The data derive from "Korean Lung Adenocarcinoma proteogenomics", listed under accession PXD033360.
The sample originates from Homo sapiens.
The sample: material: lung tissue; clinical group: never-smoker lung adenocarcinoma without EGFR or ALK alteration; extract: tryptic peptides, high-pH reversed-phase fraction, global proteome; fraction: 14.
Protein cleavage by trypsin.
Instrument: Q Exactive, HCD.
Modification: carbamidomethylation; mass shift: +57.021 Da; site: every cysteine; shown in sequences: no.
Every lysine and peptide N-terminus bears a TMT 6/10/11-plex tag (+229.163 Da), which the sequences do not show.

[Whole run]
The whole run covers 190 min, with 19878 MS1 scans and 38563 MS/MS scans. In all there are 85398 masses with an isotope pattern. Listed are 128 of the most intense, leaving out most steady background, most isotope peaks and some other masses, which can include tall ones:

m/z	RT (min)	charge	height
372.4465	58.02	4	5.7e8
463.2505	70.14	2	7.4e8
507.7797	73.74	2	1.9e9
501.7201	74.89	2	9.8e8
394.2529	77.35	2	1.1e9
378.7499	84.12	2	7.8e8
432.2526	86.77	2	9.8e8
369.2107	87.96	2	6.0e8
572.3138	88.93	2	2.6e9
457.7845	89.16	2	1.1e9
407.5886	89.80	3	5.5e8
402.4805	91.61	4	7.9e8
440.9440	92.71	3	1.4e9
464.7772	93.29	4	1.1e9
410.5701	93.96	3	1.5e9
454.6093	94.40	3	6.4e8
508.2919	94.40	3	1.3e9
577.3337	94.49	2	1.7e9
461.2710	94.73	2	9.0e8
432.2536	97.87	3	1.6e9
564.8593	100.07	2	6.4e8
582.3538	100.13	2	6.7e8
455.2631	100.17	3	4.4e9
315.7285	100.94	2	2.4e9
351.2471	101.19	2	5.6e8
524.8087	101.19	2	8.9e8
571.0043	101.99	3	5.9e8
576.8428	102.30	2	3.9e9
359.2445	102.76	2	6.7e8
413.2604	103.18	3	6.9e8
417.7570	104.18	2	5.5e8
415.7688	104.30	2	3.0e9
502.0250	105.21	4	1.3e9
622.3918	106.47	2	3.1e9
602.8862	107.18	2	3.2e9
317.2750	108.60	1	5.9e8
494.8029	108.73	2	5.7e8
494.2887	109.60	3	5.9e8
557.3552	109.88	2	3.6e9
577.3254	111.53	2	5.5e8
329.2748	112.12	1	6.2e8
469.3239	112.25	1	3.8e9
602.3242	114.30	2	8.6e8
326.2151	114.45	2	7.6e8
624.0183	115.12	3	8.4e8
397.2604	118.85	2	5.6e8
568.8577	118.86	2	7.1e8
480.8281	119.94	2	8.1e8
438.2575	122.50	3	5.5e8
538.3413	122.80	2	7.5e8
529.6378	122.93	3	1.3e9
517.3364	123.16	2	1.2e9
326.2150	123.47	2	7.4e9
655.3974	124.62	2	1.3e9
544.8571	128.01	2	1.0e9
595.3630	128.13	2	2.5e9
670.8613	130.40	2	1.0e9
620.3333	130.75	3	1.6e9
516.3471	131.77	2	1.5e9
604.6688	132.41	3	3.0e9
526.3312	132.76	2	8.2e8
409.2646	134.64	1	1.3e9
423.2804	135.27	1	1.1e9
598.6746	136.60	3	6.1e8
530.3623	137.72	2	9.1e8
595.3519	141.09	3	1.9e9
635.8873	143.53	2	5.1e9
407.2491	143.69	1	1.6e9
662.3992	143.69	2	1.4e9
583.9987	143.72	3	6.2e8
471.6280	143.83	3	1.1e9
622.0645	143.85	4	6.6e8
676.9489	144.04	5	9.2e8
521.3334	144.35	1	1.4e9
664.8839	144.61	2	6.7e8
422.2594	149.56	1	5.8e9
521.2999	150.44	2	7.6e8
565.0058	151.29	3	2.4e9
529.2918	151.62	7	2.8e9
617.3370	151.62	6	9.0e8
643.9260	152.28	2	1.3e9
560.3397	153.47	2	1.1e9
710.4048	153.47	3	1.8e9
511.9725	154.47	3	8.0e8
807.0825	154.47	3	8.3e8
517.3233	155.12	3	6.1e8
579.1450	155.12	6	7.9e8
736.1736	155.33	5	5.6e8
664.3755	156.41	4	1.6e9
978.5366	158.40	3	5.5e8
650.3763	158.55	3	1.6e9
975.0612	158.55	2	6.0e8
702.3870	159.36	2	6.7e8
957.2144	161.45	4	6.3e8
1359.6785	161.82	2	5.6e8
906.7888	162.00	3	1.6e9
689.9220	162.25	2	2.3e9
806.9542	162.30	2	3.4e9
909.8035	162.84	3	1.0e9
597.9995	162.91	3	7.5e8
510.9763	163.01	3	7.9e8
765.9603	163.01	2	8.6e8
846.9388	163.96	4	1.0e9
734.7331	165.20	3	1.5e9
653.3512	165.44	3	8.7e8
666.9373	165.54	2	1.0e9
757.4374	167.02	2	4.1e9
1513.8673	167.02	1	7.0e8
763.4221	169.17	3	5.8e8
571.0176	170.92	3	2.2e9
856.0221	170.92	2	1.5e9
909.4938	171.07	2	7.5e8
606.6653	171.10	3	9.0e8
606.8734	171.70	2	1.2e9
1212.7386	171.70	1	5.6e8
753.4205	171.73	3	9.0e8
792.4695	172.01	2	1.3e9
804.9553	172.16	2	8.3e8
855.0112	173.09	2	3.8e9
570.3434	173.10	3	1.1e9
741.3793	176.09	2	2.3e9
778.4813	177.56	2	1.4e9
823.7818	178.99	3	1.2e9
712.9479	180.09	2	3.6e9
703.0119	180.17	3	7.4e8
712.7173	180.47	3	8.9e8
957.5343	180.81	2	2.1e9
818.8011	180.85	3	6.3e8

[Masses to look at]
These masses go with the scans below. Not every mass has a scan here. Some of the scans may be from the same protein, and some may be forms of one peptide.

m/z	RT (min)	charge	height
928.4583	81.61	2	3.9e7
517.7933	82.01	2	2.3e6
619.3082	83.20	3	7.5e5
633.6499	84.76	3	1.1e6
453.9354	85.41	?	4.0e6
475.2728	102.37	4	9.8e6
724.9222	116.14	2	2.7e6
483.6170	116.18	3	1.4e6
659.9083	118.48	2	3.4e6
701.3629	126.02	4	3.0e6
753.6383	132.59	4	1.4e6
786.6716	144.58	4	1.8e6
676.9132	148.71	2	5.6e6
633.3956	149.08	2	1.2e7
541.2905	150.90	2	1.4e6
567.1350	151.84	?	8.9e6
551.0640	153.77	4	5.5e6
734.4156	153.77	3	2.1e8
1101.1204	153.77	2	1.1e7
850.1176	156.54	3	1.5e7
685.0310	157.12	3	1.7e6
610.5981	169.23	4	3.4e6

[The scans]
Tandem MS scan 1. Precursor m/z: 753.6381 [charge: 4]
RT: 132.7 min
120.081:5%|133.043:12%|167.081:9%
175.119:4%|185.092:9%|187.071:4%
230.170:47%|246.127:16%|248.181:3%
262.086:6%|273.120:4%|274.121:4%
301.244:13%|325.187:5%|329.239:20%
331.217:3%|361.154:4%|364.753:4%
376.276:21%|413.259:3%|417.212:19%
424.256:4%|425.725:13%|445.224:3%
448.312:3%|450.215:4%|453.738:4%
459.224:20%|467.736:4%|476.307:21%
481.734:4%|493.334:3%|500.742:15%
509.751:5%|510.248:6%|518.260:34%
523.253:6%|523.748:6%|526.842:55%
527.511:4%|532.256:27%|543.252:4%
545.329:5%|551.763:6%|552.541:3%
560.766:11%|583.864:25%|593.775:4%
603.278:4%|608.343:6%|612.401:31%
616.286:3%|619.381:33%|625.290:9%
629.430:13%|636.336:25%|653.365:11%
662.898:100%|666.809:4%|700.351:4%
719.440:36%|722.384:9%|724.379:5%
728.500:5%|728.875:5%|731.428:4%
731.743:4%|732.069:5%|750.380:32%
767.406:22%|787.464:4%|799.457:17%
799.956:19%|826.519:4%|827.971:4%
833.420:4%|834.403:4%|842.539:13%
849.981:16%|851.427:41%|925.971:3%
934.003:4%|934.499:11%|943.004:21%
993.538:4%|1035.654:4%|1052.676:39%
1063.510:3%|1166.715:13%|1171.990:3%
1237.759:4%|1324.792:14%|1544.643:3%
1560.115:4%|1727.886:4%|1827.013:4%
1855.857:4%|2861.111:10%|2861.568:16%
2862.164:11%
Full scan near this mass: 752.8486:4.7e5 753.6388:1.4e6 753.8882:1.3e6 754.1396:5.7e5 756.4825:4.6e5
Match: VFCNM[Oxidation]ETGETCISANPLNVPRK
Estimated probability: 90%
Runners-up: n/a
Interpreted peaks:
  120.081 immonium F
  133.043 immonium C(cam)
  187.071 int. GE
  230.170 cleaved tag
  246.127 int. CI-28
  262.086 int. NM[Oxidation]
  273.120 int. SAN
  274.121 int. CI
  301.244 a1
  325.187 int. NPL
  329.239 b1
  361.154 int. CIS
  364.753 y4^2+
  376.276 y1
  413.259 y9^3+
  424.256 int. PLNV
  448.312 a2
  476.307 b2
  526.842 y7^2+
  583.864 y8^2+
  608.343 a3
  612.401 y3-17
  619.381 y9^2+
  629.430 y3
  636.336 b3
  662.898 y10^2+
  719.440 y11^2+
  722.384 a4
  728.500 y4
  750.380 b4
  799.457 y12^2+
  799.956 y12^2+ isotope
  833.420 b5-64
  842.539 y5
  849.981 y13^2+
  934.003 y15-18^2+
  934.499 y15-17^2+
  943.004 y15^2+
  993.538 y16^2+
  1035.654 y7-17
  1052.676 y7
  1063.510 b7-64
  1166.715 y8
  1237.759 y9
  1324.792 y10

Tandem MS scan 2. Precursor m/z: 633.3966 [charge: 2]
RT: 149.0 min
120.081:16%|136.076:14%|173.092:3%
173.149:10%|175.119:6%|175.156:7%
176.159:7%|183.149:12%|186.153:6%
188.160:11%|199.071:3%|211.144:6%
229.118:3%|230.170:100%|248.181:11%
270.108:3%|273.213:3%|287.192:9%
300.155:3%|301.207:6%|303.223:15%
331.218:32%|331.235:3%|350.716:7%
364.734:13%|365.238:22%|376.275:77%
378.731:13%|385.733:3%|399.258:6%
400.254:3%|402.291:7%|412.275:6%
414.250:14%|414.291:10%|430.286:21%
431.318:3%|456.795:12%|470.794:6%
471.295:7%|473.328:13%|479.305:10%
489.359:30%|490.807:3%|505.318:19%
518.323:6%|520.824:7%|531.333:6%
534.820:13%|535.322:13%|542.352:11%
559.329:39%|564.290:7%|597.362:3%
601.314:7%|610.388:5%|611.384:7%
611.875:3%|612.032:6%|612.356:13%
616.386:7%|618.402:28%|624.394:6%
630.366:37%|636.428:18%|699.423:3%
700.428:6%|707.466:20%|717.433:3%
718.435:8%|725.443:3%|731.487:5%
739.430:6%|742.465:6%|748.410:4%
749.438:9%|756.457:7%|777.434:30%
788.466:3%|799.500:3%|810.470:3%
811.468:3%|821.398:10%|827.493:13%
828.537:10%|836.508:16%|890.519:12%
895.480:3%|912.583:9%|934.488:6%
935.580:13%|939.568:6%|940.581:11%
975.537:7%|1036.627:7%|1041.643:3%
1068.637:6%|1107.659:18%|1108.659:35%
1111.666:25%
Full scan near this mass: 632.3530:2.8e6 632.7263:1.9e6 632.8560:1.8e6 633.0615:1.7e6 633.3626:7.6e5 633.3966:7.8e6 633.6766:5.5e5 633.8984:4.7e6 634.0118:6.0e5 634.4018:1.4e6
Match: TVEAFLK
Estimated probability: 99%
Runners-up: n/a
Interpreted peaks:
  120.081 immonium F
  230.170 cleaved tag
  300.155 int. VEA
  303.223 a1
  331.218 b1
  376.275 y1
  402.291 a2
  412.275 b2-18
  430.286 b2
  489.359 y2
  531.333 a3
  559.329 b3
  612.356 b4-18
  624.394 p-18^2+
  630.366 b4
  636.428 y3
  707.466 y4
  749.438 a5
  777.434 b5
  836.508 y5
  890.519 b6
  935.580 y6

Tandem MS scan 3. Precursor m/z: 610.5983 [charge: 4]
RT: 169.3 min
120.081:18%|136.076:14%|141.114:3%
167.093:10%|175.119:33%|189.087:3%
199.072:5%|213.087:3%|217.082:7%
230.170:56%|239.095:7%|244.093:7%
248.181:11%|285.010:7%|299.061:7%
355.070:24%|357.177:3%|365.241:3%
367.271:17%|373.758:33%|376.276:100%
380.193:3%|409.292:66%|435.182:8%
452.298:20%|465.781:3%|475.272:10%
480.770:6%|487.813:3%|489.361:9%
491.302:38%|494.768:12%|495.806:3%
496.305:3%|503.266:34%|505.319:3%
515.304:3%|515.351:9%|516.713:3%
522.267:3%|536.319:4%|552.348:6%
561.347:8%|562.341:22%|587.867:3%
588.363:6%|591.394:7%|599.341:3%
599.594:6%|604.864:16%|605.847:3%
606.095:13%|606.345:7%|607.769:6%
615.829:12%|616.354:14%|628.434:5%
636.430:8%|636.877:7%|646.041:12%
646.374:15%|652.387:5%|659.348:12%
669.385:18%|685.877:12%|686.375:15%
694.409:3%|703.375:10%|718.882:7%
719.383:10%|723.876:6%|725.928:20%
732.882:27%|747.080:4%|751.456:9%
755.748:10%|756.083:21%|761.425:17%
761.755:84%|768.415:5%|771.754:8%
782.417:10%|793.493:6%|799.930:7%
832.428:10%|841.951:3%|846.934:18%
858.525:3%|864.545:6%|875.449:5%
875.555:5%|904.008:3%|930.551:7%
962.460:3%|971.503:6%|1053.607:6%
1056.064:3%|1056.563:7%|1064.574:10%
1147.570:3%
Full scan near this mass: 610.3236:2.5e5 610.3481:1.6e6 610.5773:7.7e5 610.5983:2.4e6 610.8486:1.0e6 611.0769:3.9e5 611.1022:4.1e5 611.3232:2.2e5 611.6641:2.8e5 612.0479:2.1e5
Match: GSELSERIESFVETLKR via the M+1 peak
Estimated probability: 99%
Runners-up: n/a
Interpreted peaks:
  120.081 immonium F
  175.119 y1
  230.170 cleaved tag
  365.241 y4-17^2+
  373.758 y4^2+
  475.272 a3
  487.813 y6^2+
  494.768 b7^2+
  503.266 b3
  515.351 y2-17
  536.319 y11^3+
  552.348 y7-18^2+
  561.347 y7^2+
  604.864 y8^2+
  605.847 p-18^4+
  606.095 p-17^4+
  606.345 p-17^4+ isotope
  615.829 b9^2+
  616.354 b4
  628.434 y3-17
  646.041 y14^3+
  646.374 y14^3+ isotope
  659.348 b10^2+
  669.385 y9^2+
  703.375 b5
  723.876 b11-18^2+
  725.928 y10^2+
  732.882 b11^2+
  782.417 b12^2+
  832.428 b6
  846.934 b13^2+
  858.525 y5-17
  875.555 y5
  971.503 b7-17

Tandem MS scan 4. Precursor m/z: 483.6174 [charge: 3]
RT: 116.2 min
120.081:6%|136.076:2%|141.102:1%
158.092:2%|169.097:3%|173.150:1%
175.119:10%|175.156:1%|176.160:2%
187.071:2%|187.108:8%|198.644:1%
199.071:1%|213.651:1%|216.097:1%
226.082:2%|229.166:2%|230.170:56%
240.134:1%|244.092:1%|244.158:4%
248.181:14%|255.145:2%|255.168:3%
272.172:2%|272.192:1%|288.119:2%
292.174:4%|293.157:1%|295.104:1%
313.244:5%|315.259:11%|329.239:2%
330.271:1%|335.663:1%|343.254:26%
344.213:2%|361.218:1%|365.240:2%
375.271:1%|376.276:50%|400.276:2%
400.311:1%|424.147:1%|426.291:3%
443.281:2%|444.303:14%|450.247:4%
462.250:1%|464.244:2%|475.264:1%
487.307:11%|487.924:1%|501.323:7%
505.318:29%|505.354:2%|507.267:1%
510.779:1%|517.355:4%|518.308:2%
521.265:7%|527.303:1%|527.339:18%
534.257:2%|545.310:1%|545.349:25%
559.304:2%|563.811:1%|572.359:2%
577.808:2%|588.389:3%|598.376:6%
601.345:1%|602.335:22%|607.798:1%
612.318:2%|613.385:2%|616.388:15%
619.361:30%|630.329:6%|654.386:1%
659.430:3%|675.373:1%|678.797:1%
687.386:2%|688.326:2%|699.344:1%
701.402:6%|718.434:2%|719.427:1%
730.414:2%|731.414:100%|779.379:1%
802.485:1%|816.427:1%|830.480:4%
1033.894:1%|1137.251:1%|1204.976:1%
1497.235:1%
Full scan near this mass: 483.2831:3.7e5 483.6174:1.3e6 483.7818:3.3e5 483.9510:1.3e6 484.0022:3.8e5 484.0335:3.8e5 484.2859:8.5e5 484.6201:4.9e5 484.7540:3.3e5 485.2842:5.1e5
Match: ITTADVNEK
Estimated probability: 99%
Runners-up: n/a
Interpreted peaks:
  187.071 int. AD
  216.097 int. NE-28
  226.082 int. NE-18
  230.170 cleaved tag
  244.092 int. NE
  244.158 y2-18^2+
  288.119 int. TAD
  315.259 a1
  343.254 b1
  376.276 y1
  426.291 b2-18
  444.303 b2
  487.307 y2-18
  505.318 y2
  517.355 a3
  527.339 b3-18
  545.349 b3
  588.389 a4
  598.376 b4-18
  601.345 y3-18
  602.335 y3-17
  616.388 b4
  619.361 y3
  701.402 y4-17
  718.434 y4
  731.414 b5
  802.485 a6
  816.427 y5-17
  830.480 b6

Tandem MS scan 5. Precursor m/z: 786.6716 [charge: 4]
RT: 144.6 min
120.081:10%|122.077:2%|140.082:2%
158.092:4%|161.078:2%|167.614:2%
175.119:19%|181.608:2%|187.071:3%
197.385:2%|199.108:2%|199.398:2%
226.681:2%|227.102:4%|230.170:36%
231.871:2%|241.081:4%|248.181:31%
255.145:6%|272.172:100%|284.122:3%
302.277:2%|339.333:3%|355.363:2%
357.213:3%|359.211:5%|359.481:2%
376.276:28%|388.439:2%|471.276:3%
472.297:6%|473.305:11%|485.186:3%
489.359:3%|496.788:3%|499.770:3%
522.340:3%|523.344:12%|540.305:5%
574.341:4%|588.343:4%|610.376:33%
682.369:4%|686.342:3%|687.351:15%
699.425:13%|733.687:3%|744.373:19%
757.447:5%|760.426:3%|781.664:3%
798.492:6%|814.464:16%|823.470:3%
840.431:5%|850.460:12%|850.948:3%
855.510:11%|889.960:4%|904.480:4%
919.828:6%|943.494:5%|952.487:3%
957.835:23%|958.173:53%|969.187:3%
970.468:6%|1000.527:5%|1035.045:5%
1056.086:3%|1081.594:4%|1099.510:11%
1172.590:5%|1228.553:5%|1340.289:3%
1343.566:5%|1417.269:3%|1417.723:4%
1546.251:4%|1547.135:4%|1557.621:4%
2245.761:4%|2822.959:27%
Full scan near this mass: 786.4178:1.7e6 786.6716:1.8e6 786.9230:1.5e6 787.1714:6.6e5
Match: EIINVGHSFHVNFEDNDNRSVLK via the M+2 peak
Estimated probability: 99%
Runners-up: n/a
Interpreted peaks:
  120.081 immonium F
  230.170 cleaved tag
  359.211 b1
  376.276 y1
  472.297 b2
  473.305 y6^2+
  489.359 y2
  496.788 b7^2+
  540.305 b8^2+
  682.369 b10^2+
  699.425 b4
  781.664 p-18^4+
  798.492 b5
  840.431 y12^2+
  855.510 b6
  889.960 y13^2+
  1172.590 y18^2+

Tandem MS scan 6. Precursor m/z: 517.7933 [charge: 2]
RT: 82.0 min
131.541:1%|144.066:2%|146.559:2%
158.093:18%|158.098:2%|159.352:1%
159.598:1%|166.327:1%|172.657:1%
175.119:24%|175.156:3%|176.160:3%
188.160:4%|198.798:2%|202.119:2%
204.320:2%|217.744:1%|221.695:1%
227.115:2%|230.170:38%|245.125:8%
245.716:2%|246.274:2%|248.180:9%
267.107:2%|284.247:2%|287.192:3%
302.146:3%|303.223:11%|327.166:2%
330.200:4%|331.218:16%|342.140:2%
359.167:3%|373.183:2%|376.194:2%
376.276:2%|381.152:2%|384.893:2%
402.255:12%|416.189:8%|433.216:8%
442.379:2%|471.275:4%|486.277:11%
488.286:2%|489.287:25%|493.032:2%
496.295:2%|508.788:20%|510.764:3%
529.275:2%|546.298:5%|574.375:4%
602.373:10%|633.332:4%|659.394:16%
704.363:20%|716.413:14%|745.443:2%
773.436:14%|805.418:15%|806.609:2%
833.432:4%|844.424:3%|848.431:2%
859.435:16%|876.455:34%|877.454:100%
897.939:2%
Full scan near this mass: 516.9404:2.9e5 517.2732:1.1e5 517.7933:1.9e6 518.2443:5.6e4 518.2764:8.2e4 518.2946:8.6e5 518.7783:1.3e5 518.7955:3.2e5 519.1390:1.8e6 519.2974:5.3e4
Match: TASLGGGSR
Estimated probability: 99%
Runners-up: n/a
Interpreted peaks:
  158.093 y1-17
  175.119 y1
  230.170 cleaved tag
  245.125 y2-17
  302.146 y3-17
  303.223 a1
  331.218 b1
  359.167 y4-17
  376.194 y4
  402.255 b2
  416.189 y5-17
  433.216 y5
  471.275 b3-18
  489.287 b3
  508.788 p-18^2+
  529.275 y6-17
  546.298 y6
  574.375 a4
  602.373 b4
  633.332 y7
  659.394 b5
  704.363 y8
  716.413 b6
  745.443 a7
  773.436 b7

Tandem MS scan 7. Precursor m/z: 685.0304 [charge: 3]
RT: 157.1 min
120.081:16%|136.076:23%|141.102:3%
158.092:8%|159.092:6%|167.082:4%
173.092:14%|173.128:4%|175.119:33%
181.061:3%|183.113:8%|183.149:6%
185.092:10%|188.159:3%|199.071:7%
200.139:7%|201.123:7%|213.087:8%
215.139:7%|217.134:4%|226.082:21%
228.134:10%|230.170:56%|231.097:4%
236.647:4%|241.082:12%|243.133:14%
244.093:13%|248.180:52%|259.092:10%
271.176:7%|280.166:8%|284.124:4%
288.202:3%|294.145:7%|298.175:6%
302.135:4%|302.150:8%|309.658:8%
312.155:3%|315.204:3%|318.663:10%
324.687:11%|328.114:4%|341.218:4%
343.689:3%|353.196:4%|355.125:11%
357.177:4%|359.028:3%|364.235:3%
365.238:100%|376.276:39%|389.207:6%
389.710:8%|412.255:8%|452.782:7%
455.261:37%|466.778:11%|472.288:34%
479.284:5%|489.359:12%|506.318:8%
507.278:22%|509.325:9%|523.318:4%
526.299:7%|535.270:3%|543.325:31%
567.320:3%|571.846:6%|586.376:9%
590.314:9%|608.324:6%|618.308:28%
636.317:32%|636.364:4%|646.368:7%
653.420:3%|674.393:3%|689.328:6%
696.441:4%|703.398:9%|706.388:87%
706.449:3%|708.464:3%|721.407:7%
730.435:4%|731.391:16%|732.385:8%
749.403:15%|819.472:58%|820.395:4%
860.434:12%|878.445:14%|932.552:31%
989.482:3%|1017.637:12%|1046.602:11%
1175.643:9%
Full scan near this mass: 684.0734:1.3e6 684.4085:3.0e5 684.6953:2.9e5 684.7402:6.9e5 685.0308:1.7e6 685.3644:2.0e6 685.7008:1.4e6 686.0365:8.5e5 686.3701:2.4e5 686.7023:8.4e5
Match: ENYLEENLLYAPSLR
Estimated probability: 99%
Runners-up: n/a
Interpreted peaks:
  136.076 immonium Y
  158.092 y1-17
  167.082 int. PS-18
  173.128 int. SL-28
  175.119 y1
  183.113 int. SL-18
  185.092 int. PS
  201.123 int. SL
  215.139 int. LE-28
  226.082 int. EN-18
  228.134 y4-17^2+
  230.170 cleaved tag
  231.097 int. EE-28
  236.647 y4^2+
  241.082 int. EE-18
  243.133 int. LE
  244.093 int. EN
  259.092 int. EE
  271.176 y2-17
  280.166 int. PSL-18
  288.202 y2
  298.175 int. PSL
  341.218 int. NLL
  357.177 int. ENL
  455.261 y4-17
  466.778 y8^2+
  472.288 y4
  526.299 y5-17
  543.325 y5
  608.324 a3
  618.308 b3-18
  636.317 b3
  706.388 y6
  721.407 a4
  731.391 b4-18
  749.403 b4
  819.472 y7
  860.434 b5-18
  878.445 b5
  932.552 y8
  989.482 b6-18
  1046.602 y9
  1175.643 y10

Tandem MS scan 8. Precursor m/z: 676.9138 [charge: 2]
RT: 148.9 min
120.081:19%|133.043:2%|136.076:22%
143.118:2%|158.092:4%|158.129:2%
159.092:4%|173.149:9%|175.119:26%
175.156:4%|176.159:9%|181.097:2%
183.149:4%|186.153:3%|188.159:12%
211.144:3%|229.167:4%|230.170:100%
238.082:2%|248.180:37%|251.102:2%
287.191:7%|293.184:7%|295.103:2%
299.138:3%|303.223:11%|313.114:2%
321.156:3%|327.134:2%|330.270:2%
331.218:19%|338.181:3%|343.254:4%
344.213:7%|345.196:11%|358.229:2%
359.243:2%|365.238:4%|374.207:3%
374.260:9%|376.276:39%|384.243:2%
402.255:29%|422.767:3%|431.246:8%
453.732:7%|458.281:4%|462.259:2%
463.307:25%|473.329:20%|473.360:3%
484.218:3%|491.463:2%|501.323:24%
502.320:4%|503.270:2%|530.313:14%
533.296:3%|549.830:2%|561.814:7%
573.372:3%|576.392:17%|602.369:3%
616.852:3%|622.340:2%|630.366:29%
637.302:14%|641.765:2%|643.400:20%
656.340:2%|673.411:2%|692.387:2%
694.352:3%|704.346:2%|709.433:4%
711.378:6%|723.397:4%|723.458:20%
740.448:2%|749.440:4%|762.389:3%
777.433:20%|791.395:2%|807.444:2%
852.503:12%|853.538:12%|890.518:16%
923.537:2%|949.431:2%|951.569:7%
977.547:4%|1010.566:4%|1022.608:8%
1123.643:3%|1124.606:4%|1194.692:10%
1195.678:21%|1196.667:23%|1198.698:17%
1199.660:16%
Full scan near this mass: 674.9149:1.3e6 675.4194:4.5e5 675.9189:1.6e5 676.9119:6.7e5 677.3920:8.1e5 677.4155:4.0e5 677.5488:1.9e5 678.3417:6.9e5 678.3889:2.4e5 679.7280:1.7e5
Match: TAVEFLSK
Estimated probability: 99%
Runners-up: n/a
Interpreted peaks:
  120.081 immonium F
  230.170 cleaved tag
  303.223 a1
  331.218 b1
  374.260 a2
  376.276 y1
  384.243 b2-18
  402.255 b2
  463.307 y2
  473.329 a3
  501.323 b3
  576.392 y3
  602.369 a4
  630.366 b4
  723.458 y4
  749.440 a5
  777.433 b5
  852.503 y5
  890.518 b6
  951.569 y6
  977.547 b7
  1022.608 y7

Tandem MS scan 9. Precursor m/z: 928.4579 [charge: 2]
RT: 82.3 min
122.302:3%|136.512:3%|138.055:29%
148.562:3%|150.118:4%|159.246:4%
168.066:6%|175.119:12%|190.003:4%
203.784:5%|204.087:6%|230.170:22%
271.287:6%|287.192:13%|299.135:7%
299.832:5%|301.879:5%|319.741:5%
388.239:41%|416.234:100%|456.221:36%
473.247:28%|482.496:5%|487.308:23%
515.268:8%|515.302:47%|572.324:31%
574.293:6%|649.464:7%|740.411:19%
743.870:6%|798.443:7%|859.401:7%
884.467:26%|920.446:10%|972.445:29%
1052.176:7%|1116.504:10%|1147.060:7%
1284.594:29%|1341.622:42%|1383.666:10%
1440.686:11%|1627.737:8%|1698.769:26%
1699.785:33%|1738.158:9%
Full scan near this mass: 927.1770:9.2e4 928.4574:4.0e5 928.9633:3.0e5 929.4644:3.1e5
Match: GEVGPAGSP[Oxidation]GSNGAP[Oxidation]GQR
Estimated probability: 75%
Runners-up: another sequence or form (prob. 25%)
Interpreted peaks:
  175.119 y1
  230.170 cleaved tag
  287.192 b1
  299.135 int. P[Oxidation]GQ
  388.239 a2
  416.234 b2
  456.221 y4-17
  473.247 y4
  487.308 a3
  515.302 b3
  572.324 b4
  740.411 b6
  859.401 y9
  884.467 b8
  972.445 y10
  1116.504 y12
  1284.594 y14
  1341.622 y15
  1383.666 b14
  1440.686 y16

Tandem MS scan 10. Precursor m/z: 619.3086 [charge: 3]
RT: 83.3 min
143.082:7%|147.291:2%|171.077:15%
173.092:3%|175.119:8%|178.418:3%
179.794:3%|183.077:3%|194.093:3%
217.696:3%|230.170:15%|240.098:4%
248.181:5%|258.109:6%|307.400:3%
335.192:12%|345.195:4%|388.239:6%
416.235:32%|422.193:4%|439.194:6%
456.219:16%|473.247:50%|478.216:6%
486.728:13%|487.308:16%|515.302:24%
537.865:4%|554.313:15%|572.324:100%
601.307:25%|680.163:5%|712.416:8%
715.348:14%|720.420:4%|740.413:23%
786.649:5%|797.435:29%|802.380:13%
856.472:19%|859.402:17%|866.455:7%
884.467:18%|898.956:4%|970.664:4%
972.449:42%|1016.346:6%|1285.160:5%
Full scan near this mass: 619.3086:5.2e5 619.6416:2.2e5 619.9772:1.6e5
Match: GEVGPAGSP[Oxidation]GSNGAP[Oxidation]GQR
Estimated probability: 75%
Runners-up: another sequence or form (prob. 25%)
Interpreted peaks:
  143.082 int. P[Oxidation]G-28
  171.077 int. P[Oxidation]G
  175.119 y1
  230.170 cleaved tag
  240.098 int. GSP[Oxidation]-18
  258.109 int. GSP[Oxidation]
  388.239 a2
  416.235 b2
  456.219 y4-17
  473.247 y4
  478.216 y10-17^2+
  486.728 y10^2+
  487.308 a3
  515.302 b3
  554.313 b4-18
  572.324 b4
  601.307 y6
  712.416 a6
  715.348 y7
  740.413 b6
  797.435 b7
  802.380 y8
  856.472 a8
  859.402 y9
  866.455 b8-18
  884.467 b8
  972.449 y10

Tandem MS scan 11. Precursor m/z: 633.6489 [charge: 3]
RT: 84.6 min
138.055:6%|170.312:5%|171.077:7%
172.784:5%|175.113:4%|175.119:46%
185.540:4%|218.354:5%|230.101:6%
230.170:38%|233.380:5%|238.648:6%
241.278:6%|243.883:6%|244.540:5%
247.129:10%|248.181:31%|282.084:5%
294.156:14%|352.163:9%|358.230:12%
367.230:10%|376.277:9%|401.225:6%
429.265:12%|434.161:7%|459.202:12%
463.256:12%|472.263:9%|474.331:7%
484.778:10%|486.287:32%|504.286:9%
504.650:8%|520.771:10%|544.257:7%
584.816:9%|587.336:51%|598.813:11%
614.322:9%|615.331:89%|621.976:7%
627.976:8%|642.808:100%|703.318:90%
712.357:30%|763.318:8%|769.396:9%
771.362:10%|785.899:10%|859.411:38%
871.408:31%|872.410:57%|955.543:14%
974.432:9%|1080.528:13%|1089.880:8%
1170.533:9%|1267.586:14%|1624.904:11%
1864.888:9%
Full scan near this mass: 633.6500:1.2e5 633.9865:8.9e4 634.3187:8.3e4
Match: GAAGEPGRDGVP[Oxidation]GGP[Oxidation]GMR
Estimated probability: 50%
Runners-up: GAAGEPGRDGVP[Oxidation]GGPGM[Oxidation]R (prob. 20%); another sequence or form (prob. 30%)
Interpreted peaks, assuming the first:
  171.077 int. P[Oxidation]G
  175.119 y1
  230.101 y4-17^2+
  230.170 cleaved tag
  352.163 y7^2+
  358.230 b2
  429.265 b3
  459.202 y4-17
  463.256 b8^2+
  486.287 b4
  520.771 b9^2+
  587.336 a5
  598.813 b11^2+
  615.331 b5
  627.976 p-17^3+
  642.808 y13^2+
  703.318 y7
  712.357 b14^2+
  769.396 b7
  771.362 y16^2+
  859.411 y9
  974.432 y10
  1080.528 b10-17
  1170.533 y12-17
  1267.586 y13-17

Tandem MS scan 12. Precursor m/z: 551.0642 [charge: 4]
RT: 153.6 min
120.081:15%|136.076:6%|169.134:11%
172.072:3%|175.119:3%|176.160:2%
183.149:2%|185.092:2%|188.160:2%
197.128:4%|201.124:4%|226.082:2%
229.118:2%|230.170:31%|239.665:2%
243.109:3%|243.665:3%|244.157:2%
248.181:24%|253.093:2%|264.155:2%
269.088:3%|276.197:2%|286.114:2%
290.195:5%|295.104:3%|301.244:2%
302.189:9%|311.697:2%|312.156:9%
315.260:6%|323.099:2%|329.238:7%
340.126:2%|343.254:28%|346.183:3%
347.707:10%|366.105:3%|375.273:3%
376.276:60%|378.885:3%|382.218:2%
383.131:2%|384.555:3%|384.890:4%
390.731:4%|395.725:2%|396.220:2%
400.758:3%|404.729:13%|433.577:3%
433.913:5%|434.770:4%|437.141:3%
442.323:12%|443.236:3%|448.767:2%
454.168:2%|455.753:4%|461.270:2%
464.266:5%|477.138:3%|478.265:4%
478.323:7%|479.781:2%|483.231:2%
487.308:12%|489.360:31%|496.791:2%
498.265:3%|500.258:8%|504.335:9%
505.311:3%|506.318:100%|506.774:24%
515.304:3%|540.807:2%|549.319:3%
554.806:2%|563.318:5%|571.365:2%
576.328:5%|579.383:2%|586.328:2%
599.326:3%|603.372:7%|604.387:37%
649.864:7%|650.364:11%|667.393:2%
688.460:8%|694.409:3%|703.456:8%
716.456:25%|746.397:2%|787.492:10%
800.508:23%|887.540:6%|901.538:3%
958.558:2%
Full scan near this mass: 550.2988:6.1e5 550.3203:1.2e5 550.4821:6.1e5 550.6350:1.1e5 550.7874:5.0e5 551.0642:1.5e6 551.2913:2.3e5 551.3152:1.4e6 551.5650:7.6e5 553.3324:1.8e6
Match: LYPIANGNNQSPVDIK
Estimated probability: 99%
Runners-up: n/a
Interpreted peaks:
  136.076 immonium Y
  169.134 int. PV-28
  172.072 int. NG
  185.092 int. SP
  197.128 int. PV
  201.124 int. DI-28
  229.118 int. DI
  230.170 cleaved tag
  243.109 int. NQ
  286.114 int. NGN
  312.156 int. PVD
  315.260 a1
  343.254 b1
  376.276 y1
  400.758 y5^2+
  478.323 a2
  489.360 y2
  506.318 b2
  603.372 b3
  604.387 y3
  688.460 a4
  703.456 y4
  716.456 b4
  787.492 b5
  800.508 y5
  887.540 y6
  901.538 b6
  958.558 b7

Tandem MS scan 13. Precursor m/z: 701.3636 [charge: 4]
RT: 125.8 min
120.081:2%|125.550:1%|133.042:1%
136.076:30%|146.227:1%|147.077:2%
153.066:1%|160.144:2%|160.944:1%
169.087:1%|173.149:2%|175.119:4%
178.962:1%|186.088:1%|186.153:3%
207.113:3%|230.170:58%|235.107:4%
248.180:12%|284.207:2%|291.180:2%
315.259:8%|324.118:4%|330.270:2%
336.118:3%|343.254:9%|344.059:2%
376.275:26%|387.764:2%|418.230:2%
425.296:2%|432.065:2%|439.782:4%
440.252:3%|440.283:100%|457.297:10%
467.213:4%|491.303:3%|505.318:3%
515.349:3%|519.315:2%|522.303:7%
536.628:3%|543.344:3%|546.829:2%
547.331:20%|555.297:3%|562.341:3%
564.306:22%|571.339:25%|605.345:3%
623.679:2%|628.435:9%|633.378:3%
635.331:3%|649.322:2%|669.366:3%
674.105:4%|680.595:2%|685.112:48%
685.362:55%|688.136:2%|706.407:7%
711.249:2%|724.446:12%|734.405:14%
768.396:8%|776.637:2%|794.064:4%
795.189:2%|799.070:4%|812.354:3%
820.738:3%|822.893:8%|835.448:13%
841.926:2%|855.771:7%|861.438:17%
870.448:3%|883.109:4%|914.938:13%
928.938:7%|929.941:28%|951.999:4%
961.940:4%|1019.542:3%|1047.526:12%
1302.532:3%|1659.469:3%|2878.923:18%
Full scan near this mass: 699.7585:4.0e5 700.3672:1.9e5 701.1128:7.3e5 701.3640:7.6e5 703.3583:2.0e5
Match: INNYTPDM[Oxidation]NREDVDYAIRK via the M+1 peak
Estimated probability: 98%
Runners-up: n/a
Interpreted peaks:
  136.076 immonium Y
  230.170 cleaved tag
  315.259 a1
  343.254 b1
  376.275 y1
  440.283 y5^2+
  457.297 b2
  515.349 y2-17
  536.628 y11^3+
  543.344 a3
  547.331 y7^2+
  571.339 b3
  628.435 y3-17
  669.366 y9^2+
  685.112 p-64^4+
  685.362 p-64^4+ isotope
  706.407 a4
  734.405 b4
  835.448 b5
  961.940 b14^2+
  1047.526 b7

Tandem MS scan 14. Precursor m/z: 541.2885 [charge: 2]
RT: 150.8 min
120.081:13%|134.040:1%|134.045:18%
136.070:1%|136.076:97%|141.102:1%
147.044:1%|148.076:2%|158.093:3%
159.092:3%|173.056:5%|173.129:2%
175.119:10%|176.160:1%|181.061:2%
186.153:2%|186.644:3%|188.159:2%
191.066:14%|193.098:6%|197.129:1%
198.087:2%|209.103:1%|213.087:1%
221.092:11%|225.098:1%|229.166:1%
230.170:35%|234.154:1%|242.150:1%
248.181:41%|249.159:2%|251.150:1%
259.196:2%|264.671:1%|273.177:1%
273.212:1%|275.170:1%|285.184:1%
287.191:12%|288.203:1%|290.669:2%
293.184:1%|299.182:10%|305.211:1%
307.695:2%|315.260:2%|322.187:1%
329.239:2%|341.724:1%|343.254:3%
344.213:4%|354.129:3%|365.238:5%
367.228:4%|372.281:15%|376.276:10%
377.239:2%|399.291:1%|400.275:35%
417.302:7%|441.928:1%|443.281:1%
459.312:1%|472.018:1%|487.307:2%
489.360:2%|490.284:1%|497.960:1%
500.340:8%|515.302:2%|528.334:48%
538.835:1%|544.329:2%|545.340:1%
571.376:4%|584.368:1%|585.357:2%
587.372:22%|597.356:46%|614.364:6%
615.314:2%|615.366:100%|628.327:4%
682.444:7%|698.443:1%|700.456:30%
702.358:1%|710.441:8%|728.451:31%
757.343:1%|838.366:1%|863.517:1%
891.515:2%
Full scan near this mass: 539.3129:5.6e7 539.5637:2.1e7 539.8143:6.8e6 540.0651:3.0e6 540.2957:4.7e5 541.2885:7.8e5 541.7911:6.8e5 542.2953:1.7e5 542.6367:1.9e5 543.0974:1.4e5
Match: GIQSLYGD
Estimated probability: 99%
Runners-up: n/a
Interpreted peaks:
  134.045 y1
  136.076 immonium Y
  173.056 y2-18
  191.066 y2
  193.098 int. YG-28
  221.092 int. YG
  230.170 cleaved tag
  242.150 int. IQ
  259.196 a1
  287.191 b1
  354.129 y3
  372.281 a2
  400.275 b2
  500.340 a3
  528.334 b3
  587.372 a4
  597.356 b4-18
  615.366 b4
  700.456 a5
  710.441 b5-18
  728.451 b5
  863.517 a6
  891.515 b6

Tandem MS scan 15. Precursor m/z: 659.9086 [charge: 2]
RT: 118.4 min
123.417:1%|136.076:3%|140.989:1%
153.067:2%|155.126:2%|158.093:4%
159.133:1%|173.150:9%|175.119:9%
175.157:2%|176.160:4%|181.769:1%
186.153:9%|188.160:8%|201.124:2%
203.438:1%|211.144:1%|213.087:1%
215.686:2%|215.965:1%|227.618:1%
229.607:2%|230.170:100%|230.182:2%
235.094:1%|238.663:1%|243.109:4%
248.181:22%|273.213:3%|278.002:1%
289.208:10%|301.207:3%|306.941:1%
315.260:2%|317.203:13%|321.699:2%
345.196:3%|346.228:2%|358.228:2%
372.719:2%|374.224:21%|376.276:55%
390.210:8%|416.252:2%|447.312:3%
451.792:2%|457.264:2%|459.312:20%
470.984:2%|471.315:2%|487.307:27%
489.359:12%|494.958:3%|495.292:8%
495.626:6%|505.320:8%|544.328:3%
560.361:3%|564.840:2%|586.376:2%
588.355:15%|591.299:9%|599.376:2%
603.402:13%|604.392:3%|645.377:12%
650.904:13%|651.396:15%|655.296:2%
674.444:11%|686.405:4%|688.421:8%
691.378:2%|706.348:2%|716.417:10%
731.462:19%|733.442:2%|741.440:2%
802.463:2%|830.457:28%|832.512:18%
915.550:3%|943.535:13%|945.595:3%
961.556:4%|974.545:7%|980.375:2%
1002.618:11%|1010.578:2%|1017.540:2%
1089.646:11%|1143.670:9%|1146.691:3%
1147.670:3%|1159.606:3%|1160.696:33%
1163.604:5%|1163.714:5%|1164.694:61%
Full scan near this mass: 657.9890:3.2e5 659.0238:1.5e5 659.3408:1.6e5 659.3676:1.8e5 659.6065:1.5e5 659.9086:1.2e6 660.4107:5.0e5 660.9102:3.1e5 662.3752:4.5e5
Match: SGLTGANIK
Estimated probability: 50%
Runners-up: SGLTGANLK (prob. 50%)
Interpreted peaks, assuming the first:
  230.170 cleaved tag
  243.109 int. GAN
  289.208 a1
  317.203 b1
  346.228 a2
  374.224 b2
  376.276 y1
  459.312 a3
  487.307 b3
  489.359 y2
  560.361 a4
  586.376 y3-17
  588.355 b4
  603.402 y3
  645.377 b5
  650.904 p-18^2+
  651.396 p-17^2+
  674.444 y4
  688.421 a6
  716.417 b6
  731.462 y5
  802.463 a7
  830.457 b7
  832.512 y6
  915.550 a8
  943.535 b8
  945.595 y7
  1002.618 y8

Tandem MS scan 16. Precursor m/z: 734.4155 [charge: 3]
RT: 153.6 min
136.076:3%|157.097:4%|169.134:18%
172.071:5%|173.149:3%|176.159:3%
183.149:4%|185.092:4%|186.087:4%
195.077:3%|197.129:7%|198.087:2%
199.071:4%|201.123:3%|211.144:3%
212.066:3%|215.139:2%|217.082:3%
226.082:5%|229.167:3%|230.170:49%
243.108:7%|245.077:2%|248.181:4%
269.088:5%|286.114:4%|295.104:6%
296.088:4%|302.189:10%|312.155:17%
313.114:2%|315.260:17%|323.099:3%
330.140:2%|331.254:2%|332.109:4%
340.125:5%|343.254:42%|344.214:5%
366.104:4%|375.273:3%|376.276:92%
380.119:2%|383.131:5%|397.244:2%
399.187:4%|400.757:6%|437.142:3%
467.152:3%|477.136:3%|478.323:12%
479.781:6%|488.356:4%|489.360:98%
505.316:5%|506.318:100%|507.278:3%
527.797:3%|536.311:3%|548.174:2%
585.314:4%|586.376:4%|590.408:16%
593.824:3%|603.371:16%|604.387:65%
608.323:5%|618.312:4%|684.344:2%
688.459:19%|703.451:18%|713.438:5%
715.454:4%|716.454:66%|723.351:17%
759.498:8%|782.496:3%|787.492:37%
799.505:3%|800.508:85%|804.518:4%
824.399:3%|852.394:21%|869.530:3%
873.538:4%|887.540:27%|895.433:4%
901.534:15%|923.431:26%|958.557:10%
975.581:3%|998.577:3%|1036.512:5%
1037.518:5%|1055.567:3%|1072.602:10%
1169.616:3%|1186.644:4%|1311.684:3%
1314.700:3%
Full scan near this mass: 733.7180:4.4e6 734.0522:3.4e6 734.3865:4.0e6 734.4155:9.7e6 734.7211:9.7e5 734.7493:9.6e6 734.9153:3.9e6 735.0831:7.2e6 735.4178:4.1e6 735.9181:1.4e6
Same neutral mass as scan 12, at another charge and at about the same time. Shared peaks include scan 12's b7, y1, y2, y3, y4, y5, y5^2+ and y6.
Match: LYPIANGNNQSPVDIK
Estimated probability: 99%
Runners-up: n/a
Interpreted peaks:
  136.076 immonium Y
  157.097 int. SP-28
  169.134 int. PV-28
  172.071 int. NG
  183.149 int. PI-28
  185.092 int. SP
  186.087 int. AN
  197.129 int. PV
  211.144 int. PI
  230.170 cleaved tag
  243.108 int. NQ
  286.114 int. NGN
  312.155 int. PVD
  315.260 a1
  330.140 int. NQS
  343.254 b1
  376.276 y1
  399.187 int. SPVD
  400.757 y5^2+
  478.323 a2
  489.360 y2
  506.318 b2
  586.376 y3-18
  603.371 b3
  604.387 y3
  688.459 a4
  703.451 y4
  716.454 b4
  759.498 a5
  782.496 y5-18
  787.492 b5
  800.508 y5
  869.530 y6-18
  873.538 a6
  887.540 y6
  901.534 b6
  958.557 b7
  998.577 y7-17
  1055.567 b8-17
  1072.602 b8
  1169.616 b9-17
  1186.644 b9
  1314.700 b10

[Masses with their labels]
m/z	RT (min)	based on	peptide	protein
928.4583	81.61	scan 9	GEVGPAGSP[Oxidation]GSNGAP[Oxidation]GQR (uncertain)	COL3A1, if the peptide is right
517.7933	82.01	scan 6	TASLGGGSR	COL17A1
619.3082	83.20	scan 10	GEVGPAGSP[Oxidation]GSNGAP[Oxidation]GQR (uncertain)	COL3A1, if the peptide is right
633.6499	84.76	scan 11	GAAGEPGRDGVP[Oxidation]GGP[Oxidation]GMR (uncertain)	COL3A1, if the peptide is right
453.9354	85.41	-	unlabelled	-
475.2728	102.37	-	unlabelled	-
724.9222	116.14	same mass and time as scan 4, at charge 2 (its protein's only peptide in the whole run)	ITTADVNEK	NFXL1 (rests on one peptide)
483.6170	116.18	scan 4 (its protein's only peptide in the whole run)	ITTADVNEK	NFXL1 (rests on one peptide)
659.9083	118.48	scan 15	SGLTGANIK (I or L uncertain)	GSPT1 (or a close relative)
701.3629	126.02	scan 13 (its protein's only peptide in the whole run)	INNYTPDM[Oxidation]NREDVDYAIRK via the M+1 peak	MMP12 (rests on one peptide)
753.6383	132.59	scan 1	VFCNM[Oxidation]ETGETCISANPLNVPRK	COL3A1
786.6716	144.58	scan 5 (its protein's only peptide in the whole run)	EIINVGHSFHVNFEDNDNRSVLK via the M+2 peak	CA1 (rests on one peptide)
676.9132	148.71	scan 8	TAVEFLSK	DHX30
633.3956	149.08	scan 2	TVEAFLK	EIF2B2 (or a close relative)
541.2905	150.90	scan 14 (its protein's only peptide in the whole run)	GIQSLYGD	MMP12 (rests on one peptide)
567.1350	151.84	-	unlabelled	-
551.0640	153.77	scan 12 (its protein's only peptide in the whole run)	LYPIANGNNQSPVDIK	CA1 (rests on one peptide)
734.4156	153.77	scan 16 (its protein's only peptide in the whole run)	LYPIANGNNQSPVDIK	CA1 (rests on one peptide)
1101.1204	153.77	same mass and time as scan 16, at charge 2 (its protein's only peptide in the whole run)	LYPIANGNNQSPVDIK	CA1 (rests on one peptide)
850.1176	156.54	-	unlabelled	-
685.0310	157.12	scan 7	ENYLEENLLYAPSLR	DHX30
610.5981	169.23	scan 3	GSELSERIESFVETLKR via the M+1 peak	EIF2B2

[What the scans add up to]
- Scans 2 and 3: 2 peptides of Translation initiation factor eIF2B subunit beta (EIF2B2, P49770). These scans cover residues 8-24 and 173-179 of its 351 residues. 1 of the peptides could also come from a close relative.
- Scans 5, 12 and 16: 2 peptides of Carbonic anhydrase 1 (CA1, P00915). These scans cover residues 20-35 and 59-81 of its 261 residues.
- Scans 7 and 8: 2 peptides of ATP-dependent RNA helicase DHX30 (DHX30, Q7L2E3). These scans cover residues 831-838 and 959-973 of its 1194 residues.
- Scans 13 and 14: 2 peptides of Macrophage metalloelastase (MMP12, P39900). These scans cover residues 118-136 and 257-264 of its 470 residues.